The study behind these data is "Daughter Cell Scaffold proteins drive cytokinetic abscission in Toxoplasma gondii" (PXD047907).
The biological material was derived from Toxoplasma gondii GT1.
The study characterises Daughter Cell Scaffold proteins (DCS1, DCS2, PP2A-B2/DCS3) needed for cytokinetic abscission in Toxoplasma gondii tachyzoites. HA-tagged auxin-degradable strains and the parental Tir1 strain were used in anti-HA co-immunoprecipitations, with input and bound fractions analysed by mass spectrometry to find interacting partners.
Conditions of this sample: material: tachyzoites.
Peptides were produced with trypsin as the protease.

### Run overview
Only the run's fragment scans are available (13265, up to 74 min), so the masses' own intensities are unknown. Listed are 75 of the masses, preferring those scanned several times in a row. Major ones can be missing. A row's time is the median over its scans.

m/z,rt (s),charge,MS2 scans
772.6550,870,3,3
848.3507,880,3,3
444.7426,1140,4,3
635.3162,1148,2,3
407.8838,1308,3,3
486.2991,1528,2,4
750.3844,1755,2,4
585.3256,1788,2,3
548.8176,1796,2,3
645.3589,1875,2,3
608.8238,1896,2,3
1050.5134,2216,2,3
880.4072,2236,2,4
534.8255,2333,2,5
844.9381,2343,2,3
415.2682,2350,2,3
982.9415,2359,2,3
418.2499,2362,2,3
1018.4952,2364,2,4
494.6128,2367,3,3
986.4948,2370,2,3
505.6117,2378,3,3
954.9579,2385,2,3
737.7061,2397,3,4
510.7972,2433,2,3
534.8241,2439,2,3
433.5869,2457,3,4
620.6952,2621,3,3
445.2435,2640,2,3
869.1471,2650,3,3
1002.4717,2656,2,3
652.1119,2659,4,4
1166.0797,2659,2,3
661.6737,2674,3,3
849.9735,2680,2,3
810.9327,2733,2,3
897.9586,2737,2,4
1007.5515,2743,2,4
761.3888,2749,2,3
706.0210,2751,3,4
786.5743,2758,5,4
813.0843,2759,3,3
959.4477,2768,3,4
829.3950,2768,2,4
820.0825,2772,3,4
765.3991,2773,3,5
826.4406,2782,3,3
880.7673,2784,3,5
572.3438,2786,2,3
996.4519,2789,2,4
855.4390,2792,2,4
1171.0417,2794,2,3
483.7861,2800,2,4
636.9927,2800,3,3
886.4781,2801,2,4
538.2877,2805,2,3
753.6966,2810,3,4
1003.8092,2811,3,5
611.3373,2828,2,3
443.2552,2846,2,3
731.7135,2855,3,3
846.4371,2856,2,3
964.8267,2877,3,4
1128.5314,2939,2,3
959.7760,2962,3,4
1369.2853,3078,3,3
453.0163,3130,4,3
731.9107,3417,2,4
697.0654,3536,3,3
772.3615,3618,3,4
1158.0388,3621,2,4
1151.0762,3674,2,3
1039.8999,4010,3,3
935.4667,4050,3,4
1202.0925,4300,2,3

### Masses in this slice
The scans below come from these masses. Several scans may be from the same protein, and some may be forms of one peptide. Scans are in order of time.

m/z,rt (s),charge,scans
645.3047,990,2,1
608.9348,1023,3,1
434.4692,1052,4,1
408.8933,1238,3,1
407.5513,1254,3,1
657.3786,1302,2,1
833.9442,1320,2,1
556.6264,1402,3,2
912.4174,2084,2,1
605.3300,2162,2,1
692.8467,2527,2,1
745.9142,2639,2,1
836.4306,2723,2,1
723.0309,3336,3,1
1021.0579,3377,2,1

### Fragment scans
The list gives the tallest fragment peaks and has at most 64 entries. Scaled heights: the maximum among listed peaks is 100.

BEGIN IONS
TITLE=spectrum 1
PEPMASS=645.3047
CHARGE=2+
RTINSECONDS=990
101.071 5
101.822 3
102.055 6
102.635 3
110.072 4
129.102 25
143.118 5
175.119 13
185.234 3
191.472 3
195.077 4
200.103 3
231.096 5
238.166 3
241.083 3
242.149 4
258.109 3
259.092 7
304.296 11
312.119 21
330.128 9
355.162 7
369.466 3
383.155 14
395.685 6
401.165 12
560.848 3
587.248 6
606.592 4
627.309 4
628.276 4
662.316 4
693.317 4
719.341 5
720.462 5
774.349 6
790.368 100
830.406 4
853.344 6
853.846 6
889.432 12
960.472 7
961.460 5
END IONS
Candidates:
1. EEAAVPSQSSER: near certain, 99%
Source protein: Fms-interacting protein (TGGT1_229750, S7V2J9)
Explained peaks: [(101.071, "Q immonium"), (102.055, "a1"), (175.119, "y1"), (231.096, "a2"), (241.083, "b2-H2O"), (242.149, "internal-AAV"), (259.092, "b2"), (312.119, "b3-H2O"), (330.128, "b3"), (383.155, "b4-H2O"), (395.685, "y7++"), (401.165, "b4"), (693.317, "y6"), (790.368, "y7"), (889.432, "y8"), (960.472, "y9")]

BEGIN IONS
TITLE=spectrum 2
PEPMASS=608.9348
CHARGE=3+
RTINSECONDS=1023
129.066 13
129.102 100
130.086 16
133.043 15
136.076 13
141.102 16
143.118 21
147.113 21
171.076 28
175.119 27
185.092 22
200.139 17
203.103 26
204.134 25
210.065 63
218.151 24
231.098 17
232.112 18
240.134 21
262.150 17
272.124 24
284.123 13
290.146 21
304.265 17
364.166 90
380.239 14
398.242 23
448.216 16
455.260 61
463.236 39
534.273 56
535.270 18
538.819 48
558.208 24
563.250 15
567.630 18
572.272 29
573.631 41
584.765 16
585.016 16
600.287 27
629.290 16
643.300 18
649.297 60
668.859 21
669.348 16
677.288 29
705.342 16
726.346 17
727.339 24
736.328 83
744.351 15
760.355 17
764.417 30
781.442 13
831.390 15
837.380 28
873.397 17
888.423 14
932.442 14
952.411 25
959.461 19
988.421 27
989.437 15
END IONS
Candidates:
1. AKENEATEDTSDAVC(+57.02)GK: near certain, 99%
Source protein: Fms-interacting protein (TGGT1_229750, S7V2J9)
Explained peaks: [(129.102, "y1-H2O"), (130.086, "y1-NH3"), (133.043, "C(cam) immonium"), (147.113, "y1"), (200.139, "b2"), (204.134, "y2"), (364.166, "y3"), (463.236, "y4"), (534.273, "y5"), (572.272, "b5"), (643.300, "b6"), (649.297, "y6"), (726.346, "b7-H2O"), (736.328, "y7"), (744.351, "b7"), (837.380, "y8"), (873.397, "b8"), (952.411, "y9"), (988.421, "b9")]

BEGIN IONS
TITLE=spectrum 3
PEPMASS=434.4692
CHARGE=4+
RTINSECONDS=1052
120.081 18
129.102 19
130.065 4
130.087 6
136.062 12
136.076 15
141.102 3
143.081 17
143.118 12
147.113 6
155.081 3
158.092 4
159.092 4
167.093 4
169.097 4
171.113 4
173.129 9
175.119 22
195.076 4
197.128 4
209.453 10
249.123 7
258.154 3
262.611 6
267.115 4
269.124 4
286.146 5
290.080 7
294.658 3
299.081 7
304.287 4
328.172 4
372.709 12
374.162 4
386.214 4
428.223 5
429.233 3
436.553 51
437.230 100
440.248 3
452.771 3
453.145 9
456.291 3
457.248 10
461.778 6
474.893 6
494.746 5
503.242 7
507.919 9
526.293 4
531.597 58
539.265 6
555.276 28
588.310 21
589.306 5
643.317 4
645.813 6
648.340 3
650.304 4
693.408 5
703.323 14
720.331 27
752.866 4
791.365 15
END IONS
Candidates:
1. AAAVDYRDERPSTQR: near certain, 99%
Source protein: Putative U5 snRNP-associated subunit (TGGT1_205220, S7UTZ4)
Explained peaks: [(136.076, "Y immonium"), (143.081, "b2"), (143.118, "internal-AV-CO"), (158.092, "y1-NH3"), (171.113, "internal-AV"), (175.119, "y1"), (294.658, "y5++"), (372.709, "y6++"), (386.214, "y3-H2O"), (428.223, "y7-H2O++"), (436.553, "y10+++"), (437.230, "y7++"), (474.893, "y11+++"), (494.746, "y8++"), (507.919, "y12+++"), (531.597, "y13+++"), (555.276, "y14+++"), (588.310, "y5"), (645.813, "y10-NH3++"), (703.323, "y11-NH3++"), (752.866, "y12-NH3++")]

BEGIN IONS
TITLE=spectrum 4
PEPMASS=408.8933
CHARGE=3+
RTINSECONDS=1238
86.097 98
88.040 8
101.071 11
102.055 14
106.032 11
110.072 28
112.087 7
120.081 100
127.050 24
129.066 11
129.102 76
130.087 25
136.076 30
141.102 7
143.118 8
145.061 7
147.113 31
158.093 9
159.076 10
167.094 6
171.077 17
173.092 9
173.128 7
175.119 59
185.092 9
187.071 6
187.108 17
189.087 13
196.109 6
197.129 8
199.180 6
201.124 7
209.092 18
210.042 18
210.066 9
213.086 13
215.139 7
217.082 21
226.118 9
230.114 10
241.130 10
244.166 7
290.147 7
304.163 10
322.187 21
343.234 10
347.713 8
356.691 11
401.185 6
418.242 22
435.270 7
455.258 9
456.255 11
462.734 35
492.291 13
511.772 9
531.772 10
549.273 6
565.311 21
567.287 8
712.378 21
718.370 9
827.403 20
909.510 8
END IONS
Candidates:
1. TDVSGAHTLPVK: very likely, 90%
Source protein: TFIIS N-terminal domain-containing protein (TGGT1_269710, S7V450)
Explained peaks: [(86.097, "L/I immonium"), (88.040, "D immonium"), (110.072, "H immonium"), (129.102, "y1-H2O"), (130.087, "y1-NH3"), (147.113, "y1"), (189.087, "a2"), (217.082, "b2"), (343.234, "y3"), (347.713, "y6++"), (455.258, "y9++"), (909.510, "y9")]

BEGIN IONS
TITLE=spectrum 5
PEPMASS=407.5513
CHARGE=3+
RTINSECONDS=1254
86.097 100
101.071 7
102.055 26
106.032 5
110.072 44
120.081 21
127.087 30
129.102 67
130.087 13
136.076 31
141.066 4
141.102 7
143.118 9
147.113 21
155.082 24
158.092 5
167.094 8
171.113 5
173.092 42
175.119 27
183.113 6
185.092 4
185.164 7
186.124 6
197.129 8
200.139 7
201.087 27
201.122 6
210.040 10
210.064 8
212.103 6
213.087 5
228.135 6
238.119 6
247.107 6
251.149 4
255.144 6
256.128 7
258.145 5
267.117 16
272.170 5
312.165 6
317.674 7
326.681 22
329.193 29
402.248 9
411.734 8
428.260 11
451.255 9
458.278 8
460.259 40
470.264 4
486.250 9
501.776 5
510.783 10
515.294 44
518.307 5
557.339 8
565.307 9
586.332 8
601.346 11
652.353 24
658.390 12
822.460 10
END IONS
Candidates:
1. AETPGLHSVPGR: near certain, 98%
Source protein: Putative U5 snRNP-associated subunit (TGGT1_205220, S7UTZ4)
Explained peaks: [(86.097, "L/I immonium"), (102.055, "E immonium"), (110.072, "H immonium"), (127.087, "internal-PG-CO"), (143.118, "internal-GL-CO"), (155.082, "internal-PG"), (158.092, "y1-NH3"), (171.113, "internal-GL"), (173.092, "a2"), (175.119, "y1"), (197.129, "internal-VP"), (201.087, "b2"), (238.119, "internal-TPG-H2O"), (251.149, "internal-LH"), (256.128, "internal-TPG"), (312.165, "y3-NH3"), (317.674, "y6-H2O++"), (326.681, "y6++"), (329.193, "y3"), (411.734, "y8++"), (428.260, "y4"), (451.255, "y9-H2O++"), (460.259, "y9++"), (486.250, "b10-H2O++"), (501.776, "y10-H2O++"), (510.783, "y10++"), (515.294, "y5"), (652.353, "y6"), (822.460, "y8")]

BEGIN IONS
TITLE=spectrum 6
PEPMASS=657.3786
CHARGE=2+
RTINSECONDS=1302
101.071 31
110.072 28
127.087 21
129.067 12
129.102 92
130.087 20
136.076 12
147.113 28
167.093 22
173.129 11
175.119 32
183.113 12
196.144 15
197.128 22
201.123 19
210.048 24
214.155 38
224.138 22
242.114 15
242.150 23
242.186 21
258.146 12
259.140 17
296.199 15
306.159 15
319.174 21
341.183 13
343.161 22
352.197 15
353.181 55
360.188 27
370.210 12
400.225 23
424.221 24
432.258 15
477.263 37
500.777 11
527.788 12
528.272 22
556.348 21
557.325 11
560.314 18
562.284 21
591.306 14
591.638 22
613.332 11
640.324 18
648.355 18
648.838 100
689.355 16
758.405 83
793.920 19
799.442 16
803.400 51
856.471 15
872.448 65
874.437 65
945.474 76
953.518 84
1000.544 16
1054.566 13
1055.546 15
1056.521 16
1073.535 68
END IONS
Candidates:
1. VTLKNPVTNAEK: near certain, 99%
Source protein: Eukaryotic peptide chain release factor subunit 1 (TGGT1_304710, S7UUD7)
Explained peaks: [(129.102, "y1-H2O"), (130.087, "y1-NH3"), (147.113, "y1"), (173.129, "a2"), (183.113, "b2-H2O"), (201.123, "b2"), (258.146, "y2-H2O"), (296.199, "b3-H2O"), (500.777, "y9++"), (556.348, "b5"), (562.284, "y5"), (758.405, "y7"), (872.448, "y8"), (1000.544, "y9")]

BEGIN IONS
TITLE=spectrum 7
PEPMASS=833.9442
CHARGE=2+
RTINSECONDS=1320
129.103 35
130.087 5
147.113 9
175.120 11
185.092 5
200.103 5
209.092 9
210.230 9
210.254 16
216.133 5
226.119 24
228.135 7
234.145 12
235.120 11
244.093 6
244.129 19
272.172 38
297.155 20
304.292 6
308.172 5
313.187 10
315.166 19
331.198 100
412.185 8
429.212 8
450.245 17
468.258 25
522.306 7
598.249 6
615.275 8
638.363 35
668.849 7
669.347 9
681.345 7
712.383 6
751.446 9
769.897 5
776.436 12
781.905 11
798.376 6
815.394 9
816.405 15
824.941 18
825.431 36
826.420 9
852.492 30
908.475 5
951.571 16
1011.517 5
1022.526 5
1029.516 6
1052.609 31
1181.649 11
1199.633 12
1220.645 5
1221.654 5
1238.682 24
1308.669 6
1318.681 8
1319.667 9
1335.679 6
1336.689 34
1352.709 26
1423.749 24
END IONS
Candidates:
1. DKANGETVTIGIHPSK: near certain, 99%
Source protein: Ribosomal protein RPL26 (TGGT1_248390, A0A125YI79)
Explained peaks: [(129.103, "y1-H2O"), (130.087, "y1-NH3"), (147.113, "y1"), (185.092, "internal-PS"), (216.133, "a2"), (226.119, "b2-H2O"), (234.145, "y2"), (235.120, "internal-HP"), (244.129, "b2"), (297.155, "b3-H2O"), (308.172, "internal-GIH"), (313.187, "y3-H2O"), (315.166, "b3"), (331.198, "y3"), (412.185, "b4-NH3"), (429.212, "b4"), (450.245, "y4-H2O"), (468.258, "y4"), (598.249, "b6-NH3"), (615.275, "b6"), (638.363, "y6"), (668.849, "b13++"), (669.347, "b13++ isotope"), (712.383, "y14++"), (751.446, "y7"), (776.436, "y15++"), (798.376, "b8-NH3"), (815.394, "b8"), (824.941, "p-H2O++"), (825.431, "p-NH3++"), (852.492, "y8"), (951.571, "y9"), (1011.517, "b10-H2O"), (1029.516, "b10"), (1052.609, "y10"), (1181.649, "y11"), (1199.633, "b12"), (1221.654, "y12-NH3"), (1238.682, "y12"), (1318.681, "b13-H2O"), (1319.667, "b13-NH3"), (1335.679, "y13-NH3"), (1336.689, "b13"), (1352.709, "y13"), (1423.749, "y14")]

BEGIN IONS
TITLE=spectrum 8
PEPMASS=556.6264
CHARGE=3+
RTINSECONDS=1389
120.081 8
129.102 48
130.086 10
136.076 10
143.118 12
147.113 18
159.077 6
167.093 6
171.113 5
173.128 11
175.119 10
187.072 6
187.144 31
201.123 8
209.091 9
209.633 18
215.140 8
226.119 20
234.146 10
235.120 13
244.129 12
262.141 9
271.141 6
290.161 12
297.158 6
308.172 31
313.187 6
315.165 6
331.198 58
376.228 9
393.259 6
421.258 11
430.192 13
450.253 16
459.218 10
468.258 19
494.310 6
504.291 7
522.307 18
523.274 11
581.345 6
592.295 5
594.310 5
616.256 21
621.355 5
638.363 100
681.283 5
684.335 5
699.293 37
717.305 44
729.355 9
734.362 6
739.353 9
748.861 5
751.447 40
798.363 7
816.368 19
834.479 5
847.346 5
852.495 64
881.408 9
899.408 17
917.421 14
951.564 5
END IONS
Relative to scan 7, this peptide measures about 0.98 Da heavier. Recurring here: scan 7's y1, y2, y3, y4, y6, y7, y8 and y9. Moved by the same mass: that scan's b4 to 430.192, b6 to 616.256, b8 to 816.368.
Candidates:
1. DKAN(+0.98)GETVTIGIHPSK: near certain, 98%
Source protein: Ribosomal protein RPL26 (TGGT1_248390, A0A125YI79)
Explained peaks: [(129.102, "y1-H2O"), (130.086, "y1-NH3"), (143.118, "internal-IG-CO"), (147.113, "y1"), (159.077, "internal-AN(+0.98)-CO"), (171.113, "internal-IG"), (173.128, "internal-TV-CO"), (187.072, "internal-AN(+0.98)"), (187.144, "internal-TI-CO"), (201.123, "internal-TV"), (215.140, "internal-TI"), (226.119, "b2-H2O"), (234.146, "y2"), (235.120, "internal-HP"), (244.129, "b2"), (297.158, "b3-H2O"), (308.172, "internal-GIH"), (313.187, "y3-H2O"), (315.165, "b3"), (331.198, "y3"), (376.228, "y7++"), (421.258, "internal-IGIH"), (430.192, "b4"), (459.218, "b9++"), (468.258, "y4"), (581.345, "y5"), (592.295, "b12-NH3++"), (616.256, "b6"), (638.363, "y6"), (699.293, "b7-H2O"), (717.305, "b7"), (751.447, "y7"), (798.363, "b8-H2O"), (816.368, "b8"), (834.479, "y8-H2O"), (852.495, "y8"), (899.408, "b9-H2O"), (917.421, "b9"), (951.564, "y9")]

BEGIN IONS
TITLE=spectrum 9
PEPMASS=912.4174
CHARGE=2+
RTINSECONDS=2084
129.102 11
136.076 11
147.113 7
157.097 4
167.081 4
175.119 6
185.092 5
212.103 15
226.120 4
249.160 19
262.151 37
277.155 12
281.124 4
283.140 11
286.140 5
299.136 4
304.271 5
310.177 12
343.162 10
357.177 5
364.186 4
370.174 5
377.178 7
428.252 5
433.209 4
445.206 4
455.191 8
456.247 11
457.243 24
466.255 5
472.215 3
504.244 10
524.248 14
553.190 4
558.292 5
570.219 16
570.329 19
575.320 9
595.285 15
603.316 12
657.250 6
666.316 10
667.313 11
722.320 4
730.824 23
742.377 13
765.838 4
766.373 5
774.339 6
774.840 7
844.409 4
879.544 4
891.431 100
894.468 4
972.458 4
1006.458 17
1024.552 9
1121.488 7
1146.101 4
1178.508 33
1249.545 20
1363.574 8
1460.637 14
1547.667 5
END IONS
Candidates:
1. YLSPNAGDDPQAAFDSR: near certain, 99%
Source protein: Zinc knuckle domain-containing protein (TGGT1_321560, S7VXQ9)
Explained peaks: [(136.076, "Y immonium"), (157.097, "internal-SP-CO"), (167.081, "internal-SP-H2O"), (175.119, "y1"), (185.092, "internal-SP"), (212.103, "internal-PN"), (226.120, "internal-PQ"), (249.160, "a2"), (262.151, "y2"), (277.155, "b2"), (281.124, "internal-SPN-H2O"), (283.140, "internal-PNA"), (299.136, "internal-SPN"), (364.186, "b3"), (370.174, "internal-SPNA"), (377.178, "y3"), (455.191, "internal-PNAGD"), (524.248, "y4"), (570.219, "internal-PNAGDD"), (595.285, "y5"), (666.316, "y6"), (730.824, "y14++"), (774.339, "y15++"), (774.840, "y15++ isotope"), (891.431, "y8"), (1006.458, "y9"), (1121.488, "y10"), (1178.508, "y11"), (1249.545, "y12"), (1460.637, "y14"), (1547.667, "y15")]

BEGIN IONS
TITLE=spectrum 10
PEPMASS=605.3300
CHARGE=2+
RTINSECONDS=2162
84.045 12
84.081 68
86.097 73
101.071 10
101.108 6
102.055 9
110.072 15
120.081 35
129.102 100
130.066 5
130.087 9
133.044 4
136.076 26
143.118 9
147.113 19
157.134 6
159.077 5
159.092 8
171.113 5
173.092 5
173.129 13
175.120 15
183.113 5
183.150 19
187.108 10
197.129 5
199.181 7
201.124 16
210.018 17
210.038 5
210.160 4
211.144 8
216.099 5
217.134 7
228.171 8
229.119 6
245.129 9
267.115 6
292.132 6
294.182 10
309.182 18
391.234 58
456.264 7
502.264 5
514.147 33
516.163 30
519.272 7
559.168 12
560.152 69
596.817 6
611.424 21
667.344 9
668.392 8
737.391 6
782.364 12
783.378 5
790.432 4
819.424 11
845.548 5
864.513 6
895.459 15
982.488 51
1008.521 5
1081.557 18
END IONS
Candidates:
1. KVSIDFEPFK: near certain, 99%
Source protein: Eukaryotic peptide chain release factor subunit 1 (TGGT1_304710, S7UUD7)
Explained peaks: [(84.045, "E-H2O immonium"), (84.081, "K-NH3 immonium"), (86.097, "L/I immonium"), (101.108, "a1"), (102.055, "E immonium"), (120.081, "F immonium"), (129.102, "y1-H2O"), (130.087, "y1-NH3"), (147.113, "y1"), (210.160, "b2-H2O"), (211.144, "b2-NH3"), (228.171, "b2"), (294.182, "y2"), (391.234, "y3"), (502.264, "y4-H2O"), (596.817, "p-NH3++"), (667.344, "y5"), (782.364, "y6"), (819.424, "b7"), (895.459, "y7"), (982.488, "y8"), (1081.557, "y9")]

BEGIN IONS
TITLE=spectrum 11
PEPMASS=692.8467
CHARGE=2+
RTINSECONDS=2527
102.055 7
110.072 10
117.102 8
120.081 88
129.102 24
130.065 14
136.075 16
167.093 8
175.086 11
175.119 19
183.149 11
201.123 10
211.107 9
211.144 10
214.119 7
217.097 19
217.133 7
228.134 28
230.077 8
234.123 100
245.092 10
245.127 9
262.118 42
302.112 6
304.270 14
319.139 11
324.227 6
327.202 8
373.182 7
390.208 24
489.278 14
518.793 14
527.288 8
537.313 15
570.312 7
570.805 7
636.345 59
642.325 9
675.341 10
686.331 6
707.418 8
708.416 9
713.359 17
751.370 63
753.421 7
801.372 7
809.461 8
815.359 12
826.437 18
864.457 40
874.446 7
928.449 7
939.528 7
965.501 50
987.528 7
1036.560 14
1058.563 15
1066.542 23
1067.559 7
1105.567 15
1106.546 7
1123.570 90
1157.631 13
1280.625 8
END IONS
Candidates:
1. NFGTTLDFVTNR: near certain, 99%
Source protein: Eukaryotic peptide chain release factor subunit 1 (TGGT1_304710, S7UUD7)
Explained peaks: [(120.081, "F immonium"), (175.119, "y1"), (201.123, "internal-VT"), (234.123, "a2"), (245.092, "b2-NH3"), (262.118, "b2"), (302.112, "b3-NH3"), (319.139, "b3"), (373.182, "y3-NH3"), (390.208, "y3"), (489.278, "y4"), (636.345, "y5"), (751.370, "y6"), (864.457, "y7"), (965.501, "y8"), (1066.542, "y9"), (1105.567, "y10-H2O"), (1106.546, "y10-NH3"), (1123.570, "y10")]

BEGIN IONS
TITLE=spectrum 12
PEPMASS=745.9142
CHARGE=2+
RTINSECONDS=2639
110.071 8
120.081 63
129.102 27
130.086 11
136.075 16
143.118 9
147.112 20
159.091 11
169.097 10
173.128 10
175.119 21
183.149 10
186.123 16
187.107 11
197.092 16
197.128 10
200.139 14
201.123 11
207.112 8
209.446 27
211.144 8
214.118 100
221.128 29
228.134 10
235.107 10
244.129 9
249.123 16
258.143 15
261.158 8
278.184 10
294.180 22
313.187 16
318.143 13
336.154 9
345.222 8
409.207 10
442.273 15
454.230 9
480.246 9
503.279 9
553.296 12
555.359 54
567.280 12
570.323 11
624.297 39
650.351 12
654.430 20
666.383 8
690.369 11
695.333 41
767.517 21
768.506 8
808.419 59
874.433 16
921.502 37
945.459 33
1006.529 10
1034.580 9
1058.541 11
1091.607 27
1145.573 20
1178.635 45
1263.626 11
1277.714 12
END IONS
Candidates:
1. VNVSGLILAGSADFK: near certain, 99%
Source protein: Eukaryotic peptide chain release factor subunit 1 (TGGT1_304710, S7UUD7)
Explained peaks: [(120.081, "F immonium"), (129.102, "y1-H2O"), (130.086, "y1-NH3"), (147.112, "y1"), (169.097, "internal-VS-H2O"), (186.123, "a2"), (187.107, "internal-VS"), (197.092, "b2-NH3"), (214.118, "b2"), (244.129, "internal-VSG"), (258.143, "internal-SGL"), (294.180, "y2"), (313.187, "b3"), (409.207, "y3"), (480.246, "y4"), (553.296, "b6-NH3"), (567.280, "y5"), (570.323, "b6"), (624.297, "y6"), (666.383, "b7-NH3"), (695.333, "y7"), (808.419, "y8"), (921.502, "y9"), (1034.580, "y10"), (1091.607, "y11"), (1178.635, "y12"), (1277.714, "y13")]

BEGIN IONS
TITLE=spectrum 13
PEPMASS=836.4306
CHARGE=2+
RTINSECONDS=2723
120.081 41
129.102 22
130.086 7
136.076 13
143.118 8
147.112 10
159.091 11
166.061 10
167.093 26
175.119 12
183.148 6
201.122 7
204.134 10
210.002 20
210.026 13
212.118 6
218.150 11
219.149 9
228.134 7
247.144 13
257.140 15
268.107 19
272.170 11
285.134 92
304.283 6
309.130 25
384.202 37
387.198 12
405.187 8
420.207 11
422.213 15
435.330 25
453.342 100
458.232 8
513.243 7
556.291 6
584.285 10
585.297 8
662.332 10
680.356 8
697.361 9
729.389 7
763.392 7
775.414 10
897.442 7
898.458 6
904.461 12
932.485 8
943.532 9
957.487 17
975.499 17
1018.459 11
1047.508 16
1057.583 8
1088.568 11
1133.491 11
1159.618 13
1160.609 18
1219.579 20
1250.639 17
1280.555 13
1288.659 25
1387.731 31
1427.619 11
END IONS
Candidates:
1. FHVEALAELLESDAK: near certain, 99%
Source protein: Eukaryotic peptide chain release factor subunit 1 (TGGT1_304710, S7UUD7)
Explained peaks: [(120.081, "F immonium"), (129.102, "y1-H2O"), (130.086, "y1-NH3"), (147.112, "y1"), (201.122, "y2-NH3"), (218.150, "y2"), (257.140, "a2"), (285.134, "b2"), (384.202, "b3"), (420.207, "y4"), (513.243, "b4"), (584.285, "b5"), (662.332, "y6"), (697.361, "b6"), (775.414, "y7"), (897.442, "b8"), (904.461, "y8"), (957.487, "y9-H2O"), (975.499, "y9"), (1088.568, "y10"), (1159.618, "y11"), (1288.659, "y12"), (1387.731, "y13")]
Looks chimeric with: VFFFDC(+57.02)EGTLAPDR (2+), giving y1 175.119, b2 247.144, y3 387.198, y4 458.232, y7 729.389, y9 1018.459, y10 1133.491, y11 1280.555, y12 1427.619

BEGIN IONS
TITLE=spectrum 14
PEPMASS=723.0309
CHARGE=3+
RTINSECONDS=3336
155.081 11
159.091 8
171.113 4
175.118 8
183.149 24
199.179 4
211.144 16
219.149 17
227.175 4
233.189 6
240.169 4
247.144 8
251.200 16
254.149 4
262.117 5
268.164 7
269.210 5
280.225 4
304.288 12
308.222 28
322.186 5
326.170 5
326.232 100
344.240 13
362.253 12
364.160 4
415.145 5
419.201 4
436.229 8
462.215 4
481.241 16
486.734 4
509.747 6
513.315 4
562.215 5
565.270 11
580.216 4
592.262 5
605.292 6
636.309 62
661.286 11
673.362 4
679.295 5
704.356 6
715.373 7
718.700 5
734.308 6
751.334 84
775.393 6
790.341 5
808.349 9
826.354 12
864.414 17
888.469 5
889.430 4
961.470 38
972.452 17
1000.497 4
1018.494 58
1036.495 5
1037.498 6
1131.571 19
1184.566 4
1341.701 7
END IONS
Candidates: no reliable match

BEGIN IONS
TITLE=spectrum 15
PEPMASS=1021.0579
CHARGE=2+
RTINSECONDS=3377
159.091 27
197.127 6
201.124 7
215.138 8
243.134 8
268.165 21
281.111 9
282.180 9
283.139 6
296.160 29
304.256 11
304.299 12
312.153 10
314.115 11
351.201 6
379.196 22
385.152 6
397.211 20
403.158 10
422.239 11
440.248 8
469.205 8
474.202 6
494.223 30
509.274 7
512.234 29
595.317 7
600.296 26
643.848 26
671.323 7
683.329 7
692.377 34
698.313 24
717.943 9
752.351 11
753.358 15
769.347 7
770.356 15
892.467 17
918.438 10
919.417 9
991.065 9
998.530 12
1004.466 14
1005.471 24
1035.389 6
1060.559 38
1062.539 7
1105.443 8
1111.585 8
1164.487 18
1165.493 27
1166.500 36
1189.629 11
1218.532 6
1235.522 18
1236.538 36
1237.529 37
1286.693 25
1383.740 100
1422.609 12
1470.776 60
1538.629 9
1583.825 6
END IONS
Candidates:
1. LSVASISPPPLSPLC(+57.02)LFSR: very likely, 90%
Source protein: Fms-interacting protein (TGGT1_229750, S7V2J9)
Explained peaks: [(201.124, "b2"), (282.180, "b3-H2O"), (379.196, "internal-SPPP"), (440.248, "b5-H2O"), (595.317, "y10++"), (643.848, "y11++"), (692.377, "y12++"), (892.467, "y7"), (1189.629, "y10"), (1286.693, "y11"), (1383.740, "y12"), (1470.776, "y13")]

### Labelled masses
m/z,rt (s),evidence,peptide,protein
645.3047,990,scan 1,EEAAVPSQSSER,Fms-interacting protein (S7V2J9)
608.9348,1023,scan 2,AKENEATEDTSDAVC(+57.02)GK,Fms-interacting protein (S7V2J9)
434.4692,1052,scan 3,AAAVDYRDERPSTQR,Putative U5 snRNP-associated subunit (S7UTZ4)
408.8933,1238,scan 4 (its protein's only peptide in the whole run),TDVSGAHTLPVK,TFIIS N-terminal domain-containing protein (S7V450) (rests on one peptide)
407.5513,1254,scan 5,AETPGLHSVPGR,Putative U5 snRNP-associated subunit (S7UTZ4)
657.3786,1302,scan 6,VTLKNPVTNAEK,Eukaryotic peptide chain release factor subunit 1 (S7UUD7)
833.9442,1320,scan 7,DKANGETVTIGIHPSK,Ribosomal protein RPL26 (A0A125YI79)
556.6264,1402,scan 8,DKAN(+0.98)GETVTIGIHPSK,Ribosomal protein RPL26 (A0A125YI79)
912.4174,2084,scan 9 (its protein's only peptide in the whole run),YLSPNAGDDPQAAFDSR,Zinc knuckle domain-containing protein (S7VXQ9) (rests on one peptide)
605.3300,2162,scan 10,KVSIDFEPFK,Eukaryotic peptide chain release factor subunit 1 (S7UUD7)
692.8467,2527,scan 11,NFGTTLDFVTNR,Eukaryotic peptide chain release factor subunit 1 (S7UUD7)
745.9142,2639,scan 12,VNVSGLILAGSADFK,Eukaryotic peptide chain release factor subunit 1 (S7UUD7)
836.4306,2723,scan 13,FHVEALAELLESDAK,Eukaryotic peptide chain release factor subunit 1 (S7UUD7)
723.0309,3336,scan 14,no label,-
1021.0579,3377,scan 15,LSVASISPPPLSPLC(+57.02)LFSR,Fms-interacting protein (S7V2J9)

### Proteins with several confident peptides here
- Scans 1, 2 and 15: 3 peptides of Fms-interacting protein (TGGT1_229750, S7V2J9). These scans cover residues 133-151, 435-451 and 948-959 of its 1358 residues.
- Scans 3 and 5: 2 peptides of Putative U5 snRNP-associated subunit (TGGT1_205220, S7UTZ4). These scans cover residues 44-55 and 1079-1093 of its 1113 residues.
- Scans 6, 10, 11, 12 and 13: 5 peptides of Eukaryotic peptide chain release factor subunit 1 (TGGT1_304710, S7UUD7). These scans cover residues 492-501, 514-528, 602-616, 714-725 and 765-776 of its 814 residues.